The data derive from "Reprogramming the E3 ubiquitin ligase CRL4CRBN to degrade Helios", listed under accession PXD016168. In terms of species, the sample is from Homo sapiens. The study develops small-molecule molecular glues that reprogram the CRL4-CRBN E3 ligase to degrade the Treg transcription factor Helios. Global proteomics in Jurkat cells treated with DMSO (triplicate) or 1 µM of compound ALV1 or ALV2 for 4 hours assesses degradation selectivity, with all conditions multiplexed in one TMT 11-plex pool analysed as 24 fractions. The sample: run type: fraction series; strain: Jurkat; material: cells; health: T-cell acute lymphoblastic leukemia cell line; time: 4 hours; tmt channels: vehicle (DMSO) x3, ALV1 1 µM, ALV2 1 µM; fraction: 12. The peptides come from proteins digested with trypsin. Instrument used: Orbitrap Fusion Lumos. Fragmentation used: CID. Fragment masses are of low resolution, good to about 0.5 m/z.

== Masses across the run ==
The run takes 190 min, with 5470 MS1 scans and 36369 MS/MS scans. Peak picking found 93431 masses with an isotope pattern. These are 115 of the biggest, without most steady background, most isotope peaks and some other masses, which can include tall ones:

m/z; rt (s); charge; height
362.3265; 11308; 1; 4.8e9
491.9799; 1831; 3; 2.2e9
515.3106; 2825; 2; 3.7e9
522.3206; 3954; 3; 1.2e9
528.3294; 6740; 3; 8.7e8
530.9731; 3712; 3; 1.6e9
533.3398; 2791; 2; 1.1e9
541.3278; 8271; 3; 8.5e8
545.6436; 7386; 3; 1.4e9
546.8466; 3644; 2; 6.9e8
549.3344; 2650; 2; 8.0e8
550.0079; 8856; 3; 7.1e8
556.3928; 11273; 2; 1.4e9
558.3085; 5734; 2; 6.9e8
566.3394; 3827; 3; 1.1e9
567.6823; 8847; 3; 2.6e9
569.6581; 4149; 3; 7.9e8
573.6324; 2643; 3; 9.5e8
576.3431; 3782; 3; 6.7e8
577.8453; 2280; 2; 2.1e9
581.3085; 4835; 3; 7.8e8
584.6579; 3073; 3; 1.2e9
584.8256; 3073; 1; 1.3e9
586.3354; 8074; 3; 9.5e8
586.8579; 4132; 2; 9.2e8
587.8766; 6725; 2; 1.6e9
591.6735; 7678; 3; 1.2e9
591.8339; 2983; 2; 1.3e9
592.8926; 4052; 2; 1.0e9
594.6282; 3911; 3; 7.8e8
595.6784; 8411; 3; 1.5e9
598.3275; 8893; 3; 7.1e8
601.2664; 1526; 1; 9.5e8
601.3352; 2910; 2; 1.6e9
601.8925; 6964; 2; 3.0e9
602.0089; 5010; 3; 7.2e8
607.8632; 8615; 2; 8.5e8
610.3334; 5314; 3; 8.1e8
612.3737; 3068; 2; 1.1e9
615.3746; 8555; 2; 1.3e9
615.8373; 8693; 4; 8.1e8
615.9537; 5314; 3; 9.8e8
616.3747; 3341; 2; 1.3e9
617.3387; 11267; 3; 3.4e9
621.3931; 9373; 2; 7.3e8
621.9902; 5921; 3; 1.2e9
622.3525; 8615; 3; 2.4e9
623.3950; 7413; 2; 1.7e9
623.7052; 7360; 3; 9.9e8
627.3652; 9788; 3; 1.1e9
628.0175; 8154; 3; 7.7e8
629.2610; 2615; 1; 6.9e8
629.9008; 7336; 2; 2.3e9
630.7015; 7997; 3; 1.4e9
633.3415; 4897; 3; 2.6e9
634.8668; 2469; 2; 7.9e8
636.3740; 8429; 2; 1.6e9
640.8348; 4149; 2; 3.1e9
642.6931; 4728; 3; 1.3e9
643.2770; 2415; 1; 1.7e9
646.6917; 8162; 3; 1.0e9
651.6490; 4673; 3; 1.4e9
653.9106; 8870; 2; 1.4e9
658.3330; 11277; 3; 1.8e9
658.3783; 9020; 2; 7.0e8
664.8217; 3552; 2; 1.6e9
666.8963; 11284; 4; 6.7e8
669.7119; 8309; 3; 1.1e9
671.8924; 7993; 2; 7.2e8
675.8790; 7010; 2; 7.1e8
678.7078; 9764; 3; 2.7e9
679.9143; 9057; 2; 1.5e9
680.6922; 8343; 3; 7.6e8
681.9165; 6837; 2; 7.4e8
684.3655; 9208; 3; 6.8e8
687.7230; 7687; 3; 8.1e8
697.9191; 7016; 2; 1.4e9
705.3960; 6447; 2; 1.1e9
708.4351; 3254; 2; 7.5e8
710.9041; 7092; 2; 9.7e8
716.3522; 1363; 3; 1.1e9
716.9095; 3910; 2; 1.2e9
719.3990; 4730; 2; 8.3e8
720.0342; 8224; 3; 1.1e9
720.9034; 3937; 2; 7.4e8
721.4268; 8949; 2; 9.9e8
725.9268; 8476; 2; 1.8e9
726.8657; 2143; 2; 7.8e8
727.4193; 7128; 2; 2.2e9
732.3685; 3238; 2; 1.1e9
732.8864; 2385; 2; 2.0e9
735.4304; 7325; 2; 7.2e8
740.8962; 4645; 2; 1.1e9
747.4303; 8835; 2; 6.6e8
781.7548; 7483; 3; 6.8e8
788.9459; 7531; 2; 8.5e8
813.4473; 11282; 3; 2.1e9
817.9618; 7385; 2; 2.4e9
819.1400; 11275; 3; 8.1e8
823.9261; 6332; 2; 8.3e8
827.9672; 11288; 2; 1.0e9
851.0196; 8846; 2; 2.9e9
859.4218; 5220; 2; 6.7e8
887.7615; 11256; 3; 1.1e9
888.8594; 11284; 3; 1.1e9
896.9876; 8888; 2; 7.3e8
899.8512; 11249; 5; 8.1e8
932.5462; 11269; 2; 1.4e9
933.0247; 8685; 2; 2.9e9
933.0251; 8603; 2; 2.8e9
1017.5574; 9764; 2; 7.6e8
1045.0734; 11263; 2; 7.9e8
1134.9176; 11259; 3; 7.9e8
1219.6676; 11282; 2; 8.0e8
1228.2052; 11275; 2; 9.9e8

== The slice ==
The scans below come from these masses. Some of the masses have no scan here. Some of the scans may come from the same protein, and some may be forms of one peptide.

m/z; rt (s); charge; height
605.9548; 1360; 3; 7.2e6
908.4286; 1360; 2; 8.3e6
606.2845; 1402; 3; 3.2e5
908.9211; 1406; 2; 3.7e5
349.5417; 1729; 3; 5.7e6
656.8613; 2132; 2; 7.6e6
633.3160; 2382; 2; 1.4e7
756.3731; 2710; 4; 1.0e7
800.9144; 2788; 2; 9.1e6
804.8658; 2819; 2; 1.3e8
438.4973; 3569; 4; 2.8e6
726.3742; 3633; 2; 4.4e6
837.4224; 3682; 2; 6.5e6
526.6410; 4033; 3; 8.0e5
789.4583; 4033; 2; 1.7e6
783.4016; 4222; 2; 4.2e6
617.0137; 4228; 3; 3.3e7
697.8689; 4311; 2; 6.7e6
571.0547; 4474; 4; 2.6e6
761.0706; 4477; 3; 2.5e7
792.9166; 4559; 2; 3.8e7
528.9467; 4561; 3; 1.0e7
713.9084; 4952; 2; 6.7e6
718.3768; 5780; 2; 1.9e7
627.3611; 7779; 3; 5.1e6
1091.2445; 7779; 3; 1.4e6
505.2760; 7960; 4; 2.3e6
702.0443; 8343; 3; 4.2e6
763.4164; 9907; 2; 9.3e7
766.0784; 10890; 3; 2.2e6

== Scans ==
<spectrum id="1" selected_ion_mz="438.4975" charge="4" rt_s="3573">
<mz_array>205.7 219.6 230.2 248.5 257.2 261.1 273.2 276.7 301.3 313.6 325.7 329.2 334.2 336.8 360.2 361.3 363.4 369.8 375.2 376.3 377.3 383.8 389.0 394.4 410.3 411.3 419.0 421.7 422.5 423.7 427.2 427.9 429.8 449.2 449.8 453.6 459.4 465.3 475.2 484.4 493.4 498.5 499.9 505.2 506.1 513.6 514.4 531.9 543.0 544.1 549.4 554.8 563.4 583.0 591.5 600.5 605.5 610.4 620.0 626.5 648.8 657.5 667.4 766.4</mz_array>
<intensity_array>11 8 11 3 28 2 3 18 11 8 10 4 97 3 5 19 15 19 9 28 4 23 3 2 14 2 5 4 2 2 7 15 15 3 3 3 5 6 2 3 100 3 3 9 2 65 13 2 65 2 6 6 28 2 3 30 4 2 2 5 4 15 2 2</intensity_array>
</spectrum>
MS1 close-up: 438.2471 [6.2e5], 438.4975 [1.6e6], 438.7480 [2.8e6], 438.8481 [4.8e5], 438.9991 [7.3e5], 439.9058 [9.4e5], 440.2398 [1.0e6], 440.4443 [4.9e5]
Marked peaks: 376.3 y(1); 257.2 y(2) 2+; 626.5 y(3); 363.4 y(4) 2+; 427.9 y(5) 2+; 493.4 y(6) 2+; 543.0 y(7) 2+; 600.5 y(8) 2+; 657.5 y(9) 2+; 301.3 b(1); 219.6 b(2) 2+; 276.7 b(3) 2+; 667.4 b(4); 334.2 b(4) 2+; 766.4 b(5); 383.8 b(5) 2+; 563.4 b(8) 2+; 620.0 b(9) 2+; 273.2 a(1); 410.3 a(2); 513.6 b(7) 2+ or y(2); 377.3 y(1) iso1
Candidate peptides: {"[TMT6plex]-AHNDVMEVLHK[TMT6plex]": "99%"}
From: Poly [ADP-ribose] polymerase tankyrase-1 (TNKS, O95271)

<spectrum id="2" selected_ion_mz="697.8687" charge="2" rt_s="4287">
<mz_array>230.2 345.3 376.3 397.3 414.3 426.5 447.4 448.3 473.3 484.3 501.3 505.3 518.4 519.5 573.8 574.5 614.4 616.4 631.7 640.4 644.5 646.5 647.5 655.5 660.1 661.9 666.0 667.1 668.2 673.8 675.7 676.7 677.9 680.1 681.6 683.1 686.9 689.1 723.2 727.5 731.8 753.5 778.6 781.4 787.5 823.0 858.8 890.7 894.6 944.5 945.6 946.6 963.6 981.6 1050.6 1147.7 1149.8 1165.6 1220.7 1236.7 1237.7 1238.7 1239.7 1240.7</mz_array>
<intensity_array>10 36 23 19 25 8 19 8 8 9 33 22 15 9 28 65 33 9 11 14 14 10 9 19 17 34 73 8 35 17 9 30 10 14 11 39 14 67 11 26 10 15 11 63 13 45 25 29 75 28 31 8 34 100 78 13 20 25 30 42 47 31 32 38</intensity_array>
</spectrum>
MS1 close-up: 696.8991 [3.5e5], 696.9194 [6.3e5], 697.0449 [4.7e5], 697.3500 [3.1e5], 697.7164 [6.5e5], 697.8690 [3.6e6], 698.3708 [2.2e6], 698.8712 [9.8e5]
Marked peaks: 414.3 y(4); 501.3 y(5); 614.4 y(6); 727.5 y(7); 890.7 y(8); 1050.6 y(9); 345.3 b(1); 505.3 b(2); 668.2 b(3); 781.4 b(4); 894.6 b(5); 981.6 b(6); 1149.8 b(8); 1220.7 b(9); 397.3 y(4)-NH3; 484.3 y(5)-NH3; 963.6 b(6)-H2O; 640.4 a(3); 753.5 a(4); 689.1 prec-H2O 2+
Candidate peptides: {"[TMT6plex]-DC[Carbamidomethyl]YLLSPAAR": "99%"}
From: E3 ubiquitin-protein ligase HERC2 (HERC2, O95714)

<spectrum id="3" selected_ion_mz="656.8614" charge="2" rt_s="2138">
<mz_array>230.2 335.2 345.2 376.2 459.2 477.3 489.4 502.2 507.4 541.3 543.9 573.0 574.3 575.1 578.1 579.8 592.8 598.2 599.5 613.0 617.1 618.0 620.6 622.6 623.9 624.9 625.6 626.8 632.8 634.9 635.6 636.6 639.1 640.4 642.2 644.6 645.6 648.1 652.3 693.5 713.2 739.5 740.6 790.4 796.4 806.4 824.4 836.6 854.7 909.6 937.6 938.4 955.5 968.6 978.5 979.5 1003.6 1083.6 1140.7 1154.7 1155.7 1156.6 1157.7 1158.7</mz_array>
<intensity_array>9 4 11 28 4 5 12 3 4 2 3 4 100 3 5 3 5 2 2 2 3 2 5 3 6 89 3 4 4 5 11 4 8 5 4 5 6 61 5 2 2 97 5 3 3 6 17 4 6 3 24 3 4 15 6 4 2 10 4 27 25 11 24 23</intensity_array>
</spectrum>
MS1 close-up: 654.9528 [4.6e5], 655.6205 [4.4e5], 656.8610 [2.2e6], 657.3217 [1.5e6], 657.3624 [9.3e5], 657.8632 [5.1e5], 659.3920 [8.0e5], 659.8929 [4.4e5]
Marked peaks: 376.2 y(1); 489.4 y(2); 652.3 y(3); 739.5 y(4); 854.7 y(5); 968.6 y(6); 345.2 b(1); 459.2 b(2); 574.3 b(3); 824.4 b(5); 937.6 b(6); 836.6 y(5)-H2O; 806.4 b(5)-H2O; 796.4 a(5); 648.1 prec-H2O 2+; 575.1 b(3) iso1; 740.6 y(4) iso1; 938.4 b(6) iso1
Candidate peptides: {"[TMT6plex]-DNDSYIK[TMT6plex]": "99%"}
From: Ubiquitin carboxyl-terminal hydrolase 16 (USP16, Q9Y5T5)

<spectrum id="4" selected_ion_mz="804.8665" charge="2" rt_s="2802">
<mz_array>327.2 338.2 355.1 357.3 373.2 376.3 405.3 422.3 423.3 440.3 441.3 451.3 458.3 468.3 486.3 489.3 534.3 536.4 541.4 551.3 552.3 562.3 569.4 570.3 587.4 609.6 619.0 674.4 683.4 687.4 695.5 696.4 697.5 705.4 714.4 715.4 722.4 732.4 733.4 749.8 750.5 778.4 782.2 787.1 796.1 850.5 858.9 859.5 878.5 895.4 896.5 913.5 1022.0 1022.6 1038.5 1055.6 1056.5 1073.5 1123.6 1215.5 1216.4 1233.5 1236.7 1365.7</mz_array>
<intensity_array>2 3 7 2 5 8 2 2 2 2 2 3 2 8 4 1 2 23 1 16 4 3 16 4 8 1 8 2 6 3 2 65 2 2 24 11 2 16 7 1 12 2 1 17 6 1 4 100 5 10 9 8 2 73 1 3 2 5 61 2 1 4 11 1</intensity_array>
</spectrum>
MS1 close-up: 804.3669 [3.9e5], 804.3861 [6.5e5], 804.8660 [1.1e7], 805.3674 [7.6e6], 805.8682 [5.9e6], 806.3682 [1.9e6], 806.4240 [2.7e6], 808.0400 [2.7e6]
Marked peaks: 376.3 y(1); 536.4 y(2); 696.4 y(3); 859.5 y(4); 1022.6 y(5); 1123.6 y(6); 562.3 y(6) 2+; 1236.7 y(7); 619.0 y(7) 2+; 683.4 y(8) 2+; 373.2 b(3); 486.3 b(4); 587.4 b(5); 750.5 b(6); 913.5 b(7); 1073.5 b(8); 1233.5 b(9); 355.1 b(3)-H2O; 468.3 b(4)-H2O; 569.4 b(5)-H2O; 732.4 b(6)-H2O; 895.4 b(7)-H2O; 1055.6 b(8)-H2O; 796.1 prec-H2O 2+; 697.5 y(3) iso1
Candidate peptides: {"ENELTYYC[Carbamidomethyl]C[Carbamidomethyl]K[TMT6plex]": "99%"}
From: CD59 glycoprotein (CD59, P13987)

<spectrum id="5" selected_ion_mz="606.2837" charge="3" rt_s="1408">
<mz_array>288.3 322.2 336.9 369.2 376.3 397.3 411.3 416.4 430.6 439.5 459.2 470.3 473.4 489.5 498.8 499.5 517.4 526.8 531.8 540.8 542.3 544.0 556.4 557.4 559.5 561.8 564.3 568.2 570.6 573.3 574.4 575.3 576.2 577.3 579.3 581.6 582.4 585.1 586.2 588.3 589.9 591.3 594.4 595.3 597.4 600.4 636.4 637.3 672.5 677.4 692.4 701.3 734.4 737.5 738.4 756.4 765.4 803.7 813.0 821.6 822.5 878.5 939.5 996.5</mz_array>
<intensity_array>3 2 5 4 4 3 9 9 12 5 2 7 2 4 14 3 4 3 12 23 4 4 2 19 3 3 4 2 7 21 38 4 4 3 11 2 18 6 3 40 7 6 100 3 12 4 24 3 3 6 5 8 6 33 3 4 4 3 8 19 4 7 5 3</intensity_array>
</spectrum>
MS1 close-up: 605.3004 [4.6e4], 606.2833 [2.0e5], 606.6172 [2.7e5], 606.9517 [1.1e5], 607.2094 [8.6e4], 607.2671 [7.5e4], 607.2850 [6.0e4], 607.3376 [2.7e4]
Marked peaks: 288.3 y(2); 416.4 y(3); 579.3 y(4); 636.4 y(5); 737.5 y(6); 939.5 y(8); 470.3 y(8) 2+; 996.5 y(9); 498.8 y(9) 2+; 542.3 y(10) 2+; 517.4 b(3); 677.4 b(4); 734.4 b(5); 411.3 b(6) 2+; 878.5 b(7); 540.8 b(9) 2+; 591.3 b(10) 2+; 701.3 b(12) 2+; 765.4 b(13) 2+; 531.8 b(9)-H2O 2+; 582.4 b(10)-H2O 2+; 813.0 b(14)-H2O 2+; 637.3 y(5) iso1; 738.4 y(6) iso1
Candidate peptides: {"[TMT6plex]-AESC[Carbamidomethyl]GSGN[Deamidated]STGYQIR": "95%"}
From: ATP-dependent DNA/RNA helicase DHX36 (DHX36, Q9H2U1)

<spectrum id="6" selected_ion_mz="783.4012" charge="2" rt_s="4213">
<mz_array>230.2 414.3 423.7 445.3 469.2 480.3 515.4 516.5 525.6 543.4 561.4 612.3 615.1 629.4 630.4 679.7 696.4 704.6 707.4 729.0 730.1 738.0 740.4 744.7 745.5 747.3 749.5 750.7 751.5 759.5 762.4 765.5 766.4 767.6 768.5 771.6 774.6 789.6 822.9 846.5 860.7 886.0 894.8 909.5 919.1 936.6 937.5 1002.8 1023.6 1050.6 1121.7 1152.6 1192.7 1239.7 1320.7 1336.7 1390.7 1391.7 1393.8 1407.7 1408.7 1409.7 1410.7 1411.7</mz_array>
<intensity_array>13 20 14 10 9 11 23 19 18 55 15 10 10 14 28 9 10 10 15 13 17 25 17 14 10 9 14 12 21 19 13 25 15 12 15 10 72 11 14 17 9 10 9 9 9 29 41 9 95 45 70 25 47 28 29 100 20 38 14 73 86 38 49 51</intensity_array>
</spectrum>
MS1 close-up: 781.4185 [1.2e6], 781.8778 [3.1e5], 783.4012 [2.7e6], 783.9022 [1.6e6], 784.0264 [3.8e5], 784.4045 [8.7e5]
Marked peaks: 445.3 y(4); 629.4 y(6); 789.6 y(7); 936.6 y(8); 1023.6 y(9); 1152.6 y(10); 1239.7 y(11); 414.3 b(2); 543.4 b(3); 630.4 b(4); 937.5 b(6); 1050.6 b(7); 1121.7 b(8); 1192.7 b(9); 1320.7 b(10); 1391.7 b(11); 759.5 b(5)-H2O; 515.4 a(3); 749.5 a(5); 909.5 a(6); 612.3 b(4)-H2O or y(6)-NH3; 774.6 prec-H2O 2+
Candidate peptides: {"[TMT6plex]-PSESFC[Carbamidomethyl]LAAQAR": "99%"}
From: E3 ubiquitin-protein ligase HERC2 (HERC2, O95714)

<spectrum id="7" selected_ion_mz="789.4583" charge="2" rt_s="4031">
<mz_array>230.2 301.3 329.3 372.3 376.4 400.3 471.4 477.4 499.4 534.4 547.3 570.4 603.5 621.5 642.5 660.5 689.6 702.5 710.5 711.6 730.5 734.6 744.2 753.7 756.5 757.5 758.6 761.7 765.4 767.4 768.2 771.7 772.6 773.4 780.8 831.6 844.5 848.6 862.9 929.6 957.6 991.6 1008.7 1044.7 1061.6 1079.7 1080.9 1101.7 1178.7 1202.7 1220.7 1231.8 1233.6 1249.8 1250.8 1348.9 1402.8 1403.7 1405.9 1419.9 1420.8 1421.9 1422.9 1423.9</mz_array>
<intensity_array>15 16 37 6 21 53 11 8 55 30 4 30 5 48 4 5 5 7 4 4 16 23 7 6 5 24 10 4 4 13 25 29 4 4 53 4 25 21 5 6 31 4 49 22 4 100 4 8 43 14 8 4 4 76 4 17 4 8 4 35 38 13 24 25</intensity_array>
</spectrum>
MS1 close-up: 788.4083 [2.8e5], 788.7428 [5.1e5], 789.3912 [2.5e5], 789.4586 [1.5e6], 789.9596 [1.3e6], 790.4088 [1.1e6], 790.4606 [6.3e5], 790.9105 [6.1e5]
Marked peaks: 376.4 y(1); 477.4 y(2); 534.4 y(3); 621.5 y(4); 734.6 y(5); 848.6 y(6); 1008.7 y(7); 1079.7 y(8); 1178.7 y(9); 1249.8 y(10); 329.3 b(1); 400.3 b(2); 499.4 b(3); 570.4 b(4); 730.5 b(5); 844.5 b(6); 957.6 b(7); 1044.7 b(8); 1101.7 b(9); 1202.7 b(10); 603.5 y(4)-H2O; 831.6 y(6)-NH3; 991.6 y(7)-NH3; 1061.6 y(8)-H2O; 1231.8 y(10)-H2O; 301.3 a(1); 372.3 a(2); 471.4 a(3); 702.5 a(5); 929.6 a(7); 780.8 prec-H2O 2+; 1250.8 y(10) iso1
Candidate peptides: {"[TMT6plex]-VAVAC[Carbamidomethyl]NLSGTK[TMT6plex]": "99%"}
From: Pentatricopeptide repeat-containing protein 2, mitochondrial (PTCD2, Q8WV60)

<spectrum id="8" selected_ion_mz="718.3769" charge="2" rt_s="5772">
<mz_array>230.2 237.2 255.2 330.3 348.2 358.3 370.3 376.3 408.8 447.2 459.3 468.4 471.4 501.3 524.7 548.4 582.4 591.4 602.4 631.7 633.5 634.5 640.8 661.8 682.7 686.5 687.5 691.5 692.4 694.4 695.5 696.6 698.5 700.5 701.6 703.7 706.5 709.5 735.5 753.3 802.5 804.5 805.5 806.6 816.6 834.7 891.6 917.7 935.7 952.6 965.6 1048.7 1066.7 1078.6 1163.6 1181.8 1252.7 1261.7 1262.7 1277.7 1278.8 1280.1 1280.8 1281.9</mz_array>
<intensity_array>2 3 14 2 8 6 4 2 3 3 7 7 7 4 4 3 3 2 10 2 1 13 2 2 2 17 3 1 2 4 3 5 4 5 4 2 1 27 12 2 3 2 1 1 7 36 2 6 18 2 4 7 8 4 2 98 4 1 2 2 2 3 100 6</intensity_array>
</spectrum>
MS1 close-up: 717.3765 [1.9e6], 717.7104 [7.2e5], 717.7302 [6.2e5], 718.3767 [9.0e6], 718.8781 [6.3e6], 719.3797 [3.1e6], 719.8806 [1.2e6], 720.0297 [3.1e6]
Marked peaks: 255.2 y(2); 370.3 y(3); 501.3 y(4); 602.4 y(5); 802.5 y(7); 965.6 y(8); 1078.6 y(9); 358.3 b(1); 471.4 b(2); 634.5 b(3); 735.5 b(4); 834.7 b(5); 935.7 b(6); 1066.7 b(7); 1181.8 b(8); 1280.8 b(9); 237.2 y(2)-H2O; 816.6 b(5)-H2O; 917.7 b(6)-H2O; 1048.7 b(7)-H2O; 1262.7 b(9)-H2O; 709.5 prec-H2O 2+; 1281.9 b(9) iso1
Candidate peptides: {"[TMT6plex]-QLYTVTMDVH": "99%"}
From: RNA cytidine acetyltransferase (NAT10, Q9H0A0)

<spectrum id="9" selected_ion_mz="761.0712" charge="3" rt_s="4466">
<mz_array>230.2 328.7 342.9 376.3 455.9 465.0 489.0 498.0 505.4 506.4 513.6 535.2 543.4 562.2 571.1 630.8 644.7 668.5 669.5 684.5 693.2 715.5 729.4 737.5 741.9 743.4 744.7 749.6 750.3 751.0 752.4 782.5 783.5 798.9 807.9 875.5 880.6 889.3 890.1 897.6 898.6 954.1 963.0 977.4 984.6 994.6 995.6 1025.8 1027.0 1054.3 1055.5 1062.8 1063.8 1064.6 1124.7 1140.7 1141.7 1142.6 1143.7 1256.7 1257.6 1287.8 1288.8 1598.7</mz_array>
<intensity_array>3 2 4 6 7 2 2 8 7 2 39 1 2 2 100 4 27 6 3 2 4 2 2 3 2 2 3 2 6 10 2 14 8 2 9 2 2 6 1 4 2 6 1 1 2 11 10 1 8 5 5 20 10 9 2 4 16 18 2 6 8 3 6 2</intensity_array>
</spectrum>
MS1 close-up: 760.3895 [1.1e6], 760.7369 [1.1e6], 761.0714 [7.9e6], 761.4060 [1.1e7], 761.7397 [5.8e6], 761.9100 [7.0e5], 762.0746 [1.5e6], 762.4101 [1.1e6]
Marked peaks: 376.3 y(1); 505.4 y(2); 668.5 y(3); 782.5 y(4); 897.6 y(5); 994.6 y(6); 498.0 y(6) 2+; 1141.7 y(7); 1256.7 y(8); 342.9 b(2) 2+; 455.9 b(4) 2+; 513.6 b(5) 2+; 1140.7 b(6); 571.1 b(6) 2+; 1287.8 b(7); 644.7 b(7) 2+; 693.2 b(8) 2+; 506.4 y(2) iso1; 669.5 y(3) iso1; 783.5 y(4) iso1; 898.6 y(5) iso1
Candidate peptides: {"[TMT6plex]-PK[TMT6plex]PEDDFPDNYEK[TMT6plex]": "99%"}
From: Serine/threonine-protein phosphatase 4 regulatory subunit 3B (PPP4R3B, Q5MIZ7)

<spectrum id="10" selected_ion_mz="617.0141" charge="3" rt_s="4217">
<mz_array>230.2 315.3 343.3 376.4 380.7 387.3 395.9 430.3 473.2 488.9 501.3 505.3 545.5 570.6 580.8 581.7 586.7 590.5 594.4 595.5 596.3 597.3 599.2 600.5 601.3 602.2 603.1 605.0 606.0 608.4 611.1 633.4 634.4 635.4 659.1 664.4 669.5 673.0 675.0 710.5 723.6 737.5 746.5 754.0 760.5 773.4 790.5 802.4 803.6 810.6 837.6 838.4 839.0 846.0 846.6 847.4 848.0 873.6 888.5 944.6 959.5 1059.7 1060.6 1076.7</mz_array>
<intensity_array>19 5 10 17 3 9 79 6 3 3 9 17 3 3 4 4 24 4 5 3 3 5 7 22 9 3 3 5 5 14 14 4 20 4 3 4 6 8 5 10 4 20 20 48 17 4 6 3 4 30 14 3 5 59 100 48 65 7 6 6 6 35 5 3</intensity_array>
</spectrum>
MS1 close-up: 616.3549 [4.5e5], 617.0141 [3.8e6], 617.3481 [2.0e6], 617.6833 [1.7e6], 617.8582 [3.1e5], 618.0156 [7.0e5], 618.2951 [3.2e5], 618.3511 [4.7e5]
Marked peaks: 376.4 y(1); 505.3 y(2); 634.4 y(3); 790.5 y(4); 395.9 y(4) 2+; 488.9 y(6) 2+; 545.5 y(7) 2+; 675.0 y(9) 2+; 710.5 y(10) 2+; 754.0 y(11) 2+; 343.3 b(1); 430.3 b(2); 501.3 b(3); 600.5 b(4); 760.5 b(5); 873.6 b(6); 944.6 b(7); 1059.7 b(8); 608.4 b(9) 2+; 673.0 b(10) 2+; 737.5 b(11) 2+; 888.5 y(5)-NH3; 315.3 a(1); 611.1 prec-H2O 3+; 601.3 b(4) iso1; 635.4 y(3) iso1; 1060.6 b(8) iso1
Candidate peptides: {"[TMT6plex]-LSAVC[Carbamidomethyl]IADREEK[TMT6plex]": "99%"}
From: Probable ATP-dependent RNA helicase DHX40 (DHX40, Q8IX18)

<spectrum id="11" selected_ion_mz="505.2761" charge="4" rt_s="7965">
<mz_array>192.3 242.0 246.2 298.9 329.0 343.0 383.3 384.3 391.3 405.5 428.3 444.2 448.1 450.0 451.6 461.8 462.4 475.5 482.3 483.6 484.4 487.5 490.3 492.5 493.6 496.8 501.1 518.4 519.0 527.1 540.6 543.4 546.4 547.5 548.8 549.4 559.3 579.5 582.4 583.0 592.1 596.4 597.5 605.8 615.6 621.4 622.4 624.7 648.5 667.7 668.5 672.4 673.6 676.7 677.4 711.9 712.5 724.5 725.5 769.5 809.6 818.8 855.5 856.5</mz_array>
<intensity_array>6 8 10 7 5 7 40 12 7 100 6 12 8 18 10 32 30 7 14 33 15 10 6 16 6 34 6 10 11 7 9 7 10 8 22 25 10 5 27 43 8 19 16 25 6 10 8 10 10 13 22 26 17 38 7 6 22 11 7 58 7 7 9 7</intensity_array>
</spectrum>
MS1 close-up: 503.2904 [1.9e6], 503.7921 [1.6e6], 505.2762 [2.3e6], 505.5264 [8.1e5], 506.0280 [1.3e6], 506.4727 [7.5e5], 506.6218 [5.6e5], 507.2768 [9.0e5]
Marked peaks: 246.2 y(2); 383.3 y(3); 192.3 y(3) 2+; 482.3 y(4); 596.4 y(5); 298.9 y(5) 2+; 724.5 y(7); 855.5 y(8); 428.3 y(8) 2+; 492.5 y(9) 2+; 548.8 y(10) 2+; 450.0 y(12) 3+; 444.2 b(2); 543.4 b(3); 672.4 b(4); 405.5 b(5) 2+; 461.8 b(6) 2+; 518.4 b(7) 2+; 582.4 b(8) 2+; 676.7 b(10) 2+; 711.9 b(11) 2+; 579.5 y(5)-NH3; 384.3 y(3) iso1
Candidate peptides: {"[TMT6plex]-DVVEHLLQMGANVHAR": "99%"}
From: Poly [ADP-ribose] polymerase tankyrase-1 (TNKS, O95271)

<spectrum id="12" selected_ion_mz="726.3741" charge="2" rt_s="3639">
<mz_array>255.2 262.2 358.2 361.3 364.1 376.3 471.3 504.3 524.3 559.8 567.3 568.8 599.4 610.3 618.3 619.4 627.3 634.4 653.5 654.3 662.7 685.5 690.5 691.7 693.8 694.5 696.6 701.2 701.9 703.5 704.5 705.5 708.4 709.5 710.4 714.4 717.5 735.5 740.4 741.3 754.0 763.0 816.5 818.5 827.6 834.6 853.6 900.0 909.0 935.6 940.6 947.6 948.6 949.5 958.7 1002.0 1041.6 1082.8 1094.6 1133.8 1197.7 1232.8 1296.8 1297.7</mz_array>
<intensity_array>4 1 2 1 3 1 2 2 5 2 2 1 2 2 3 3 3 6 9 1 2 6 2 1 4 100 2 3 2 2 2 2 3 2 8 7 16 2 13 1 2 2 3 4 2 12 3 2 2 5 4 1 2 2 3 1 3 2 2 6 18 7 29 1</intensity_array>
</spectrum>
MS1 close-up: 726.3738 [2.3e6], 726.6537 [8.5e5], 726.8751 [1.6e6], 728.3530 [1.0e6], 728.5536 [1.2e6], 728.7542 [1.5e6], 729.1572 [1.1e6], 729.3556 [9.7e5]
Against scan 8, the neutral mass is about 15.99 Da heavier. Shared peaks include that scan's b(1), b(3), b(4), b(5), b(6) and y(2). Moved by the same mass: that scan's b(7) to 1082.8, b(8) to 1197.7, b(9) to 1296.8, y(5) to 618.3, y(7) to 818.5.
Marked peaks: 255.2 y(2); 618.3 y(5); 818.5 y(7); 358.2 b(1); 634.4 b(3); 735.5 b(4); 834.6 b(5); 935.6 b(6); 1082.8 b(7); 1197.7 b(8); 1296.8 b(9); 816.5 b(5)-H2O; 1297.7 b(9) iso1
Candidate peptides: {"[TMT6plex]-QLYTVTM[Oxidation]DVH": "99%"}
From: RNA cytidine acetyltransferase (NAT10, Q9H0A0)

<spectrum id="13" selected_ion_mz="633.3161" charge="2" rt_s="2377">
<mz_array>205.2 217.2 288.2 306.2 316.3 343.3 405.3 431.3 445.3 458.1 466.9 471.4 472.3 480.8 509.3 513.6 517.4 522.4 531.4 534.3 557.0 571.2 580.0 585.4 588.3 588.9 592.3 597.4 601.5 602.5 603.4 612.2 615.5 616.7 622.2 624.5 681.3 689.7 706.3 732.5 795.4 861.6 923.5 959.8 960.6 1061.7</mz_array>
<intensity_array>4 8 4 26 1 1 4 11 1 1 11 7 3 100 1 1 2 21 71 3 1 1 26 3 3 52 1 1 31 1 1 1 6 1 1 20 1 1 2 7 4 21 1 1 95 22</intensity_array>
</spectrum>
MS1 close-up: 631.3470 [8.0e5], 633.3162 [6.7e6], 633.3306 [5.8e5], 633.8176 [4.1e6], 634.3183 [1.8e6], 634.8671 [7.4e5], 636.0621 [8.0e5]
Marked peaks: 205.2 y(2); 306.2 y(3); 405.3 y(4); 534.3 y(5); 795.4 y(7); 471.4 b(2); 585.4 b(3); 732.5 b(4); 861.6 b(5); 960.6 b(6); 1061.7 b(7); 288.2 y(3)-H2O; 624.5 prec-H2O 2+; 472.3 b(2) iso1
Candidate peptides: {"[TMT6plex]-LQNM[Oxidation]EVTDA": "99%"}
From: Serine--tRNA ligase, cytoplasmic (SARS1, P49591)

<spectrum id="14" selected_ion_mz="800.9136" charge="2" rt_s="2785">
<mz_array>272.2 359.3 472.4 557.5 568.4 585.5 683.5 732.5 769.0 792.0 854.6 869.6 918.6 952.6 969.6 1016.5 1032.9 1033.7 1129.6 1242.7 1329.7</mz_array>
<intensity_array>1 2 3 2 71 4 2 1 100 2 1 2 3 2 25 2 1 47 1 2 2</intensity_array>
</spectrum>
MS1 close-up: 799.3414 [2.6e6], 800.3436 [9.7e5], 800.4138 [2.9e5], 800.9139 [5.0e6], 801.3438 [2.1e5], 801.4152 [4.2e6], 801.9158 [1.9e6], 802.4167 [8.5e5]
Marked peaks: 272.2 y(2); 568.4 y(5); 683.5 y(6); 869.6 y(8); 1129.6 y(10); 359.3 b(1); 472.4 b(2); 585.5 b(3); 732.5 b(4); 918.6 b(6); 1033.7 b(7); 1329.7 b(10); 557.5 a(3); 792.0 prec-H2O 2+
Candidate peptides: {"[TMT6plex]-ELIM[Oxidation]GEDPAQPR": "99%"}
From: Chromodomain-helicase-DNA-binding protein 3 (CHD3, Q12873)

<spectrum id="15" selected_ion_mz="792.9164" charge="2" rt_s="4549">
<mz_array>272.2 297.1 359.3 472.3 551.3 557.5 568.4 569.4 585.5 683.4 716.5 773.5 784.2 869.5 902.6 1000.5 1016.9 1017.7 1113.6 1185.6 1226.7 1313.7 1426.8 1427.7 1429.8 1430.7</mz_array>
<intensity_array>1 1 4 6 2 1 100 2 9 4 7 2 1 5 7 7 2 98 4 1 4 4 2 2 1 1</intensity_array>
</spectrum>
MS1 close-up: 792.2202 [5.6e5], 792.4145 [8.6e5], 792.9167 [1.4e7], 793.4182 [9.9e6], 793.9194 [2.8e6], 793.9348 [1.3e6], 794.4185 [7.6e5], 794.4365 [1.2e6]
Against scan 14, the neutral mass is about 15.99 Da lighter. The peaks in common include that scan's b(1), b(2), b(3), y(2), y(5), y(6) and y(8). Shifted by that mass: that scan's b(4) to 716.5, b(6) to 902.6, b(7) to 1017.7, b(10) to 1313.7, y(10) to 1113.6.
Marked peaks: 272.2 y(2); 568.4 y(5); 683.4 y(6); 869.5 y(8); 1000.5 y(9); 1113.6 y(10); 1226.7 y(11); 359.3 b(1); 472.3 b(2); 585.5 b(3); 716.5 b(4); 773.5 b(5); 902.6 b(6); 1017.7 b(7); 1185.6 b(9); 1313.7 b(10); 551.3 y(5)-NH3; 569.4 y(5) iso1
Candidate peptides: {"[TMT6plex]-ELIMGEDPAQPR": "99%"}
From: Chromodomain-helicase-DNA-binding protein 3 (CHD3, Q12873)

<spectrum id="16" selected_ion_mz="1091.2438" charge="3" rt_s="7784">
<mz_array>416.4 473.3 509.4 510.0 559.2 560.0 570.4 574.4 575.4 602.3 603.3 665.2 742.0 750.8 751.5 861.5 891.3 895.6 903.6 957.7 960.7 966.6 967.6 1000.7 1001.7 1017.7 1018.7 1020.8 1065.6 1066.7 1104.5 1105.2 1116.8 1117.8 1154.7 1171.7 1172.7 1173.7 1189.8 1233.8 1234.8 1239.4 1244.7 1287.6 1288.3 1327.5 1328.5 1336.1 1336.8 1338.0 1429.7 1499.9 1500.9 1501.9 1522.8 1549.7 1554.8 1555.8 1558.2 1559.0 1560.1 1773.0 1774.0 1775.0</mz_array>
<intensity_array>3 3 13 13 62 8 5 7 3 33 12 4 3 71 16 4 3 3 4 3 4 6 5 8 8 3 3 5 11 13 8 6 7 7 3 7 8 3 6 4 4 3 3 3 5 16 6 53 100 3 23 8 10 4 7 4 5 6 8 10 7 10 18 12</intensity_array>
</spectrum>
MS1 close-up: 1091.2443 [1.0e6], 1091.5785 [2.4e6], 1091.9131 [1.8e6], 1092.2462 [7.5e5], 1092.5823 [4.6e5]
Marked peaks: 570.4 y(5); 1017.7 y(9); 509.4 y(9) 2+; 1116.8 y(10); 559.2 y(10) 2+; 665.2 y(12) 2+; 1499.9 y(14); 750.8 y(14) 2+; 1104.5 y(21) 2+; 1336.1 y(26) 2+; 416.4 b(1); 602.3 b(3); 895.6 b(6); 966.6 b(7); 1065.6 b(8); 1233.8 b(10); 1773.0 b(15); 1549.7 b(28) 2+; 903.6 y(8)-NH3; 1000.7 y(9)-NH3; 574.4 a(3); 1559.0 a(13); 603.3 b(3) iso1
Candidate peptides: {"[TMT6plex]-WGEPPVAVPAPQQADGNPDVPPPRPLQGR": "99%"}
From: Chromodomain-helicase-DNA-binding protein 3 (CHD3, Q12873)

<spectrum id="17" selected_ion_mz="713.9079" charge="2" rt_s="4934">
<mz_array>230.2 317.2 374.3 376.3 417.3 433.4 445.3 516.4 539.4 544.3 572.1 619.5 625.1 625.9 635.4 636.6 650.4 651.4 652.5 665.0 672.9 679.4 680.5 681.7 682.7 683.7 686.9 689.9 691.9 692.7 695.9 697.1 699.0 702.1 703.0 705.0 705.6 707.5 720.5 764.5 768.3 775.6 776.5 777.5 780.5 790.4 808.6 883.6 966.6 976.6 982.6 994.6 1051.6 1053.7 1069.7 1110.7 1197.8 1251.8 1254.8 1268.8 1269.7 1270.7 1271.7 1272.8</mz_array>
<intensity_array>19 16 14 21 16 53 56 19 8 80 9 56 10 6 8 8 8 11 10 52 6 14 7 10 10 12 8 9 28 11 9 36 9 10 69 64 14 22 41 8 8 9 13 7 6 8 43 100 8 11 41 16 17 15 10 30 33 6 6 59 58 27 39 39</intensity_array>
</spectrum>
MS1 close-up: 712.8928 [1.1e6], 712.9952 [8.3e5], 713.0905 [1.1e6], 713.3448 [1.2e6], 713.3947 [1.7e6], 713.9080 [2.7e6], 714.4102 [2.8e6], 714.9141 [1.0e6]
Marked peaks: 376.3 y(1); 433.4 y(2); 619.5 y(3); 720.5 y(4); 883.6 y(5); 982.6 y(6); 1053.7 y(7); 1110.7 y(8); 317.2 b(1); 374.3 b(2); 445.3 b(3); 544.3 b(4); 707.5 b(5); 808.6 b(6); 994.6 b(7); 1051.6 b(8); 790.4 b(6)-H2O; 976.6 b(7)-H2O; 417.3 a(3); 516.4 a(4); 780.5 a(6); 966.6 a(7); 705.0 prec-H2O 2+
Candidate peptides: {"[TMT6plex]-SGAVYTWGK[TMT6plex]": "99%"}
From: E3 ubiquitin-protein ligase HERC2 (HERC2, O95714)

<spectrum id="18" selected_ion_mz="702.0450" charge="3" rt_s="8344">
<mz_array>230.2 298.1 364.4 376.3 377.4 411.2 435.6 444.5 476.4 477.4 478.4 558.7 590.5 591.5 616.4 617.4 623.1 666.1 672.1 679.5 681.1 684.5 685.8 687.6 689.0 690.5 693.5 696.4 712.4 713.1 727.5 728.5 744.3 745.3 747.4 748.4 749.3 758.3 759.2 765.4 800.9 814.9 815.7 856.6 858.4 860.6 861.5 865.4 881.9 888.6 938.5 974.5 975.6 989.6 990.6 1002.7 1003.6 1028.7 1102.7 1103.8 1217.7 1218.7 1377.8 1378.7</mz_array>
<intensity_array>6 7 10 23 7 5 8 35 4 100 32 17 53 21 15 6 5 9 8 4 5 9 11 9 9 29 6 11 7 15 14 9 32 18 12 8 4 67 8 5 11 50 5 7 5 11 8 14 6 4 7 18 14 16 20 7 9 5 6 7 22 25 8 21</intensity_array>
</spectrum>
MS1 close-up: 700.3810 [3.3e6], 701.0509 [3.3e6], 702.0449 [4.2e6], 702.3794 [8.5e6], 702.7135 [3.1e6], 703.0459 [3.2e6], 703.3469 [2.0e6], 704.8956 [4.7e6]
Marked peaks: 376.3 y(1); 477.4 y(2); 590.5 y(3); 727.5 y(4); 364.4 y(4) 2+; 444.5 y(5) 2+; 1002.7 y(6); 558.7 y(7) 2+; 623.1 y(8) 2+; 679.5 y(9) 2+; 616.4 b(4); 747.4 b(5); 860.6 b(6); 989.6 b(7); 1102.7 b(8); 1217.7 b(9); 1377.8 b(10); 758.3 b(11) 2+; 814.9 b(12) 2+; 696.4 prec-H2O 3+; 377.4 y(1) iso1; 478.4 y(2) iso1; 591.5 y(3) iso1; 617.4 b(4) iso1; 728.5 y(4) iso1; 861.5 b(6) iso1
Candidate peptides: {"[TMT6plex]-IGTDMLELDC[Carbamidomethyl]HITK[TMT6plex]": "99%"}
From: Lysophospholipase D GDPD1 (GDPD1, Q8N9F7)

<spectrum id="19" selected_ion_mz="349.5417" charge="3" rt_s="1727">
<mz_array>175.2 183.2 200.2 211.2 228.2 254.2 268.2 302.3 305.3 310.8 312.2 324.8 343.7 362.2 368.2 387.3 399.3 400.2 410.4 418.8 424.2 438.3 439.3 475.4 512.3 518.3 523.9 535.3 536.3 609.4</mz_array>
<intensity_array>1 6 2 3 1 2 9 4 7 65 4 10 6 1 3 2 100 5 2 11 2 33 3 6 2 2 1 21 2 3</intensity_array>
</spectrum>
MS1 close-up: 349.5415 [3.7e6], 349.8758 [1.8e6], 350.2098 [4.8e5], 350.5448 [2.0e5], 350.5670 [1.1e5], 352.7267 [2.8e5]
Marked peaks: no assignments
Candidate peptides: unknown

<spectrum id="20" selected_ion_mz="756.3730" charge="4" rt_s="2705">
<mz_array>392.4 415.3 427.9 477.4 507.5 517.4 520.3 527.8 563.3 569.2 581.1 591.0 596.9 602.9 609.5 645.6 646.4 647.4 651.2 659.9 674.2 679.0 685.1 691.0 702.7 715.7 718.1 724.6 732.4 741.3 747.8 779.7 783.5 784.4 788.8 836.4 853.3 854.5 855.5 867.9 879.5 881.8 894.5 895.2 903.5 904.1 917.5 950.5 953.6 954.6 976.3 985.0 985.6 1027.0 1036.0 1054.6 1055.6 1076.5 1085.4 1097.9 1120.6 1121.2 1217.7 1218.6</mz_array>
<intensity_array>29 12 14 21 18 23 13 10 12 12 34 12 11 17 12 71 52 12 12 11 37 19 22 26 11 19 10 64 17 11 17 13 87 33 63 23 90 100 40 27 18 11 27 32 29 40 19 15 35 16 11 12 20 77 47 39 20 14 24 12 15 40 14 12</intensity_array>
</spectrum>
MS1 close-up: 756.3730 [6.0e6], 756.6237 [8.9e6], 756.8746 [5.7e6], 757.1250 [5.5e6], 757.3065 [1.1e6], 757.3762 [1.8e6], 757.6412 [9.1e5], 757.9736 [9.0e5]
Marked peaks: 517.4 y(4); 646.4 y(5); 783.5 y(6); 392.4 y(6) 2+; 854.5 y(7); 427.9 y(7) 2+; 953.6 y(8); 1054.6 y(9); 527.8 y(9) 2+; 1217.7 y(10); 609.5 y(10) 2+; 659.9 y(11) 2+; 732.4 y(19) 3+; 415.3 b(6) 2+; 507.5 b(8) 2+; 581.1 b(9) 2+; 645.6 b(10) 2+; 674.2 b(11) 2+; 853.3 b(14) 2+; 903.5 b(15) 2+; 985.0 b(16) 2+; 1036.0 b(17) 2+; 1085.4 b(18) 2+; 1120.6 b(19) 2+; 894.5 b(15)-H2O 2+; 477.4 y(8) 2+ or y(12)-H2O 3+; 715.7 b(12)-H2O 2+ or y(12)-H2O 2+; 724.6 b(12) 2+ or y(12) 2+; 788.8 b(13) 2+ or y(13) 2+; 836.4 y(7)-H2O or b(21) 3+; 647.4 y(5) iso1; 784.4 y(6) iso1; 855.5 y(7) iso1; 954.6 y(8) iso1; 1055.6 y(9) iso1; 1218.6 y(10) iso1
Candidate peptides: {"[TMT6plex]-RAPSTSPSFEGTQETYTVAHEENVR": "99%"}
From: MAPK regulated corepressor interacting protein 2 (MCRIP2, Q9BUT9)

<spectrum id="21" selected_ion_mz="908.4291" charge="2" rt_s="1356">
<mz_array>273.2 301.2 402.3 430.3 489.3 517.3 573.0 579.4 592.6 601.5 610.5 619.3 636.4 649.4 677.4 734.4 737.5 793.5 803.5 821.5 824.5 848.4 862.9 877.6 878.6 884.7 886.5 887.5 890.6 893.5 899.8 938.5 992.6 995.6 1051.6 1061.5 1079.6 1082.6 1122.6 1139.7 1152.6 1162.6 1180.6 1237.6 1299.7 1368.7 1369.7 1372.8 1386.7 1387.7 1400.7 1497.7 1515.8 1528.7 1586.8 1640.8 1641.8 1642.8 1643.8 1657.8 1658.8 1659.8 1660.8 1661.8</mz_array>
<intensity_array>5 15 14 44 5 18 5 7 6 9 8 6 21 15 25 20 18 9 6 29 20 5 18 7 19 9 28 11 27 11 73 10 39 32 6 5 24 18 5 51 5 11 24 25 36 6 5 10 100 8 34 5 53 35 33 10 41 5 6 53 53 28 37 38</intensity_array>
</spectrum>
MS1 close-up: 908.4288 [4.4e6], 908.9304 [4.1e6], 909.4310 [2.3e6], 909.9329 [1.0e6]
Against scan 5, the neutral mass is about 0.99 Da lighter. Shared peaks include that scan's b(3), b(4), b(5), b(7), y(4), y(5) and y(6).
Marked peaks: 579.4 y(4); 636.4 y(5); 737.5 y(6); 824.5 y(7); 938.5 y(8); 995.6 y(9); 1082.6 y(10); 1139.7 y(11); 1299.7 y(12); 1386.7 y(13); 1515.8 y(14); 301.2 b(1); 430.3 b(2); 517.3 b(3); 677.4 b(4); 734.4 b(5); 821.5 b(6); 878.6 b(7); 992.6 b(8); 1079.6 b(9); 1180.6 b(10); 1237.6 b(11); 1400.7 b(12); 1528.7 b(13); 1641.8 b(14); 619.3 y(5)-NH3; 1122.6 y(11)-NH3; 1368.7 y(13)-H2O; 1497.7 y(14)-H2O; 803.5 b(6)-H2O; 1061.5 b(9)-H2O; 1162.6 b(10)-H2O; 273.2 a(1); 402.3 a(2); 649.4 a(4); 793.5 a(6); 1051.6 a(9); 1152.6 a(10); 899.8 prec-H2O 2+; 1387.7 y(13) iso1; 1642.8 b(14) iso1
Candidate peptides: {"[TMT6plex]-AESC[Carbamidomethyl]GSGNSTGYQIR": "99%"}
From: ATP-dependent DNA/RNA helicase DHX36 (DHX36, Q9H2U1)

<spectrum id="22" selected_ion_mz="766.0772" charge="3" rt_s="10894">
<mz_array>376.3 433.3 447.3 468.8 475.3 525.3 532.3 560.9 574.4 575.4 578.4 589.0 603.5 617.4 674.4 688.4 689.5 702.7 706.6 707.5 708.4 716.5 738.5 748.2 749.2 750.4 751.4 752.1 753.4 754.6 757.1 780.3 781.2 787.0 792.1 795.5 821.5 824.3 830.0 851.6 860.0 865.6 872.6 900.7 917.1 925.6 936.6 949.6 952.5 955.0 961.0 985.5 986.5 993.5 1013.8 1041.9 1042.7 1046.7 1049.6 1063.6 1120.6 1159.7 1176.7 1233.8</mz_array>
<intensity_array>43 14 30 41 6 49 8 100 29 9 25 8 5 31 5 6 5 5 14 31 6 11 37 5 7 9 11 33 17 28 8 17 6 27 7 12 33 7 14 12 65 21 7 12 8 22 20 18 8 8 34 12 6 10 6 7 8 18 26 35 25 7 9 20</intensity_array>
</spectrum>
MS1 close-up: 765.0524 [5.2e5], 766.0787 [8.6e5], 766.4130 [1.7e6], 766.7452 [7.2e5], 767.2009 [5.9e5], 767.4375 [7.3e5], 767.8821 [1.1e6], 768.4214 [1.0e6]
Marked peaks: 376.3 y(1); 447.3 y(2); 578.4 y(3); 707.5 y(4); 821.5 y(5); 949.6 y(6); 475.3 y(6) 2+; 1063.6 y(7); 532.3 y(7) 2+; 1176.7 y(8); 589.0 y(8) 2+; 716.5 y(11) 2+; 955.0 y(15) 2+; 865.6 b(6); 433.3 b(6) 2+; 936.6 b(7); 468.8 b(7) 2+; 1049.6 b(8); 525.3 b(8) 2+; 1120.6 b(9); 560.9 b(9) 2+; 1233.8 b(10); 617.4 b(10) 2+; 674.4 b(11) 2+; 738.5 b(12) 2+; 795.5 b(13) 2+; 860.0 b(14) 2+; 925.6 b(15) 2+; 961.0 b(16) 2+; 1046.7 y(7)-NH3; 1159.7 y(8)-NH3; 757.1 y(12)-H2O 2+; 708.4 y(4) iso1
Candidate peptides: {"[TMT6plex]-ASC[Carbamidomethyl]FAVALALNQNEMAK[TMT6plex]": "99%"}
From: Pentatricopeptide repeat-containing protein 2, mitochondrial (PTCD2, Q8WV60)

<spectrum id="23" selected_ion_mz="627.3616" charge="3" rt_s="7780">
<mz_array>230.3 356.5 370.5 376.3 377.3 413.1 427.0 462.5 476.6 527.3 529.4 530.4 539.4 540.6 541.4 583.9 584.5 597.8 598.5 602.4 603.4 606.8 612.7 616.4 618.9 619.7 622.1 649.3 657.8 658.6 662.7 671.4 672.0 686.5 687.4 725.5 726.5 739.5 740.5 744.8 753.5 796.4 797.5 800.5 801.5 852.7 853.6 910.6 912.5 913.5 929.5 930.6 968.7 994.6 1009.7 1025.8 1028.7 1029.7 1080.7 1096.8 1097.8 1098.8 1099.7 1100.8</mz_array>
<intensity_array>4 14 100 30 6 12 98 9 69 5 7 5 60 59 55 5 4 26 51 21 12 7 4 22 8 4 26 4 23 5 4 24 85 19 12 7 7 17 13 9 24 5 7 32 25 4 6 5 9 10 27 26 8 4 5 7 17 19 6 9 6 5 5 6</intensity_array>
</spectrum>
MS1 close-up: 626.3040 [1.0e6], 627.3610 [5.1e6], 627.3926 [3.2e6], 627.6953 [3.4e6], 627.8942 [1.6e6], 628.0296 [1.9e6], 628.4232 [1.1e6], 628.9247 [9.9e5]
Marked peaks: 376.3 y(1); 539.4 y(2); 686.5 y(3); 800.5 y(4); 929.5 y(5); 1028.7 y(6); 602.4 b(4); 739.5 b(5); 370.5 b(5) 2+; 852.7 b(6); 427.0 b(6) 2+; 476.6 b(7) 2+; 1080.7 b(8); 597.8 b(9) 2+; 671.4 b(10) 2+; 912.5 y(5)-NH3; 584.5 b(4)-H2O; 377.3 y(1) iso1
Candidate peptides: {"[TMT6plex]-SLTAHIVENFYK[TMT6plex]": "99%"}
From: Serine/threonine-protein phosphatase 4 regulatory subunit 3B (PPP4R3B, Q5MIZ7)

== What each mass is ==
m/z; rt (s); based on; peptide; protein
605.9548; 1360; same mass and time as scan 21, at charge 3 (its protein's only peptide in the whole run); [TMT6plex]-AESC[Carbamidomethyl]GSGNSTGYQIR; DHX36 (rests on one peptide)
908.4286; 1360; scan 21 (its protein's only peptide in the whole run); [TMT6plex]-AESC[Carbamidomethyl]GSGNSTGYQIR; DHX36 (rests on one peptide)
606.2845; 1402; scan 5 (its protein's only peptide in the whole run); [TMT6plex]-AESC[Carbamidomethyl]GSGN[Deamidated]STGYQIR; DHX36 (rests on one peptide)
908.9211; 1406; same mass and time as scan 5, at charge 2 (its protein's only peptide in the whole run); [TMT6plex]-AESC[Carbamidomethyl]GSGN[Deamidated]STGYQIR; DHX36 (rests on one peptide)
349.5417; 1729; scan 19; no label; -
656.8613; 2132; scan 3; [TMT6plex]-DNDSYIK[TMT6plex]; USP16
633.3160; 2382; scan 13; [TMT6plex]-LQNM[Oxidation]EVTDA; SARS1
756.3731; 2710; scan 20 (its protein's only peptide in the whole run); [TMT6plex]-RAPSTSPSFEGTQETYTVAHEENVR; MCRIP2 (rests on one peptide)
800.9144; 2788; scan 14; [TMT6plex]-ELIM[Oxidation]GEDPAQPR; CHD3
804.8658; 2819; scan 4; ENELTYYC[Carbamidomethyl]C[Carbamidomethyl]K[TMT6plex]; CD59
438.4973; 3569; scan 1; [TMT6plex]-AHNDVMEVLHK[TMT6plex]; TNKS
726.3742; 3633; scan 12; [TMT6plex]-QLYTVTM[Oxidation]DVH; NAT10
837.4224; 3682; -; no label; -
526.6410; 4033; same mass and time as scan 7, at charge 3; [TMT6plex]-VAVAC[Carbamidomethyl]NLSGTK[TMT6plex]; PTCD2
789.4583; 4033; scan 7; [TMT6plex]-VAVAC[Carbamidomethyl]NLSGTK[TMT6plex]; PTCD2
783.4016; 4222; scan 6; [TMT6plex]-PSESFC[Carbamidomethyl]LAAQAR; HERC2
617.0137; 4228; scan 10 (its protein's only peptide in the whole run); [TMT6plex]-LSAVC[Carbamidomethyl]IADREEK[TMT6plex]; DHX40 (rests on one peptide)
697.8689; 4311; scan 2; [TMT6plex]-DC[Carbamidomethyl]YLLSPAAR; HERC2
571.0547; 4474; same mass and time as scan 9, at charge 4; [TMT6plex]-PK[TMT6plex]PEDDFPDNYEK[TMT6plex]; PPP4R3B
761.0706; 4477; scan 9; [TMT6plex]-PK[TMT6plex]PEDDFPDNYEK[TMT6plex]; PPP4R3B
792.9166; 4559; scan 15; [TMT6plex]-ELIMGEDPAQPR; CHD3
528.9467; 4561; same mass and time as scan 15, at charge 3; [TMT6plex]-ELIMGEDPAQPR; CHD3
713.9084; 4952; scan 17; [TMT6plex]-SGAVYTWGK[TMT6plex]; HERC2
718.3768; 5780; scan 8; [TMT6plex]-QLYTVTMDVH; NAT10
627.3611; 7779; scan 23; [TMT6plex]-SLTAHIVENFYK[TMT6plex]; PPP4R3B
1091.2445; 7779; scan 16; [TMT6plex]-WGEPPVAVPAPQQADGNPDVPPPRPLQGR; CHD3
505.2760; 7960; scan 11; [TMT6plex]-DVVEHLLQMGANVHAR; TNKS
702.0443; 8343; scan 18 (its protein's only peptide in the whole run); [TMT6plex]-IGTDMLELDC[Carbamidomethyl]HITK[TMT6plex]; GDPD1 (rests on one peptide)
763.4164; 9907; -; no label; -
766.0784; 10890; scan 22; [TMT6plex]-ASC[Carbamidomethyl]FAVALALNQNEMAK[TMT6plex]; PTCD2

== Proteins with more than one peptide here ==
- Scans 1 and 11: 2 peptides of Poly [ADP-ribose] polymerase tankyrase-1 (TNKS, O95271). These scans cover residues 230-245 and 569-579 of its 1327 residues.
- Scans 2, 6 and 17: 3 peptides of E3 ubiquitin-protein ligase HERC2 (HERC2, O95714). These scans cover residues 2-13, 4215-4223 and 4516-4525 of its 4834 residues.
- Scans 7 and 22: 2 peptides of Pentatricopeptide repeat-containing protein 2, mitochondrial (PTCD2, Q8WV60). These scans cover residues 63-73 and 240-256 of its 388 residues.
- Scans 9 and 23: 2 peptides of Serine/threonine-protein phosphatase 4 regulatory subunit 3B (PPP4R3B, Q5MIZ7). These scans cover residues 650-661 and 735-747 of its 849 residues.
- Scans 14, 15 and 16: 2 peptides of Chromodomain-helicase-DNA-binding protein 3 (CHD3, Q12873). These scans cover residues 517-545 and 685-696 of its 2000 residues.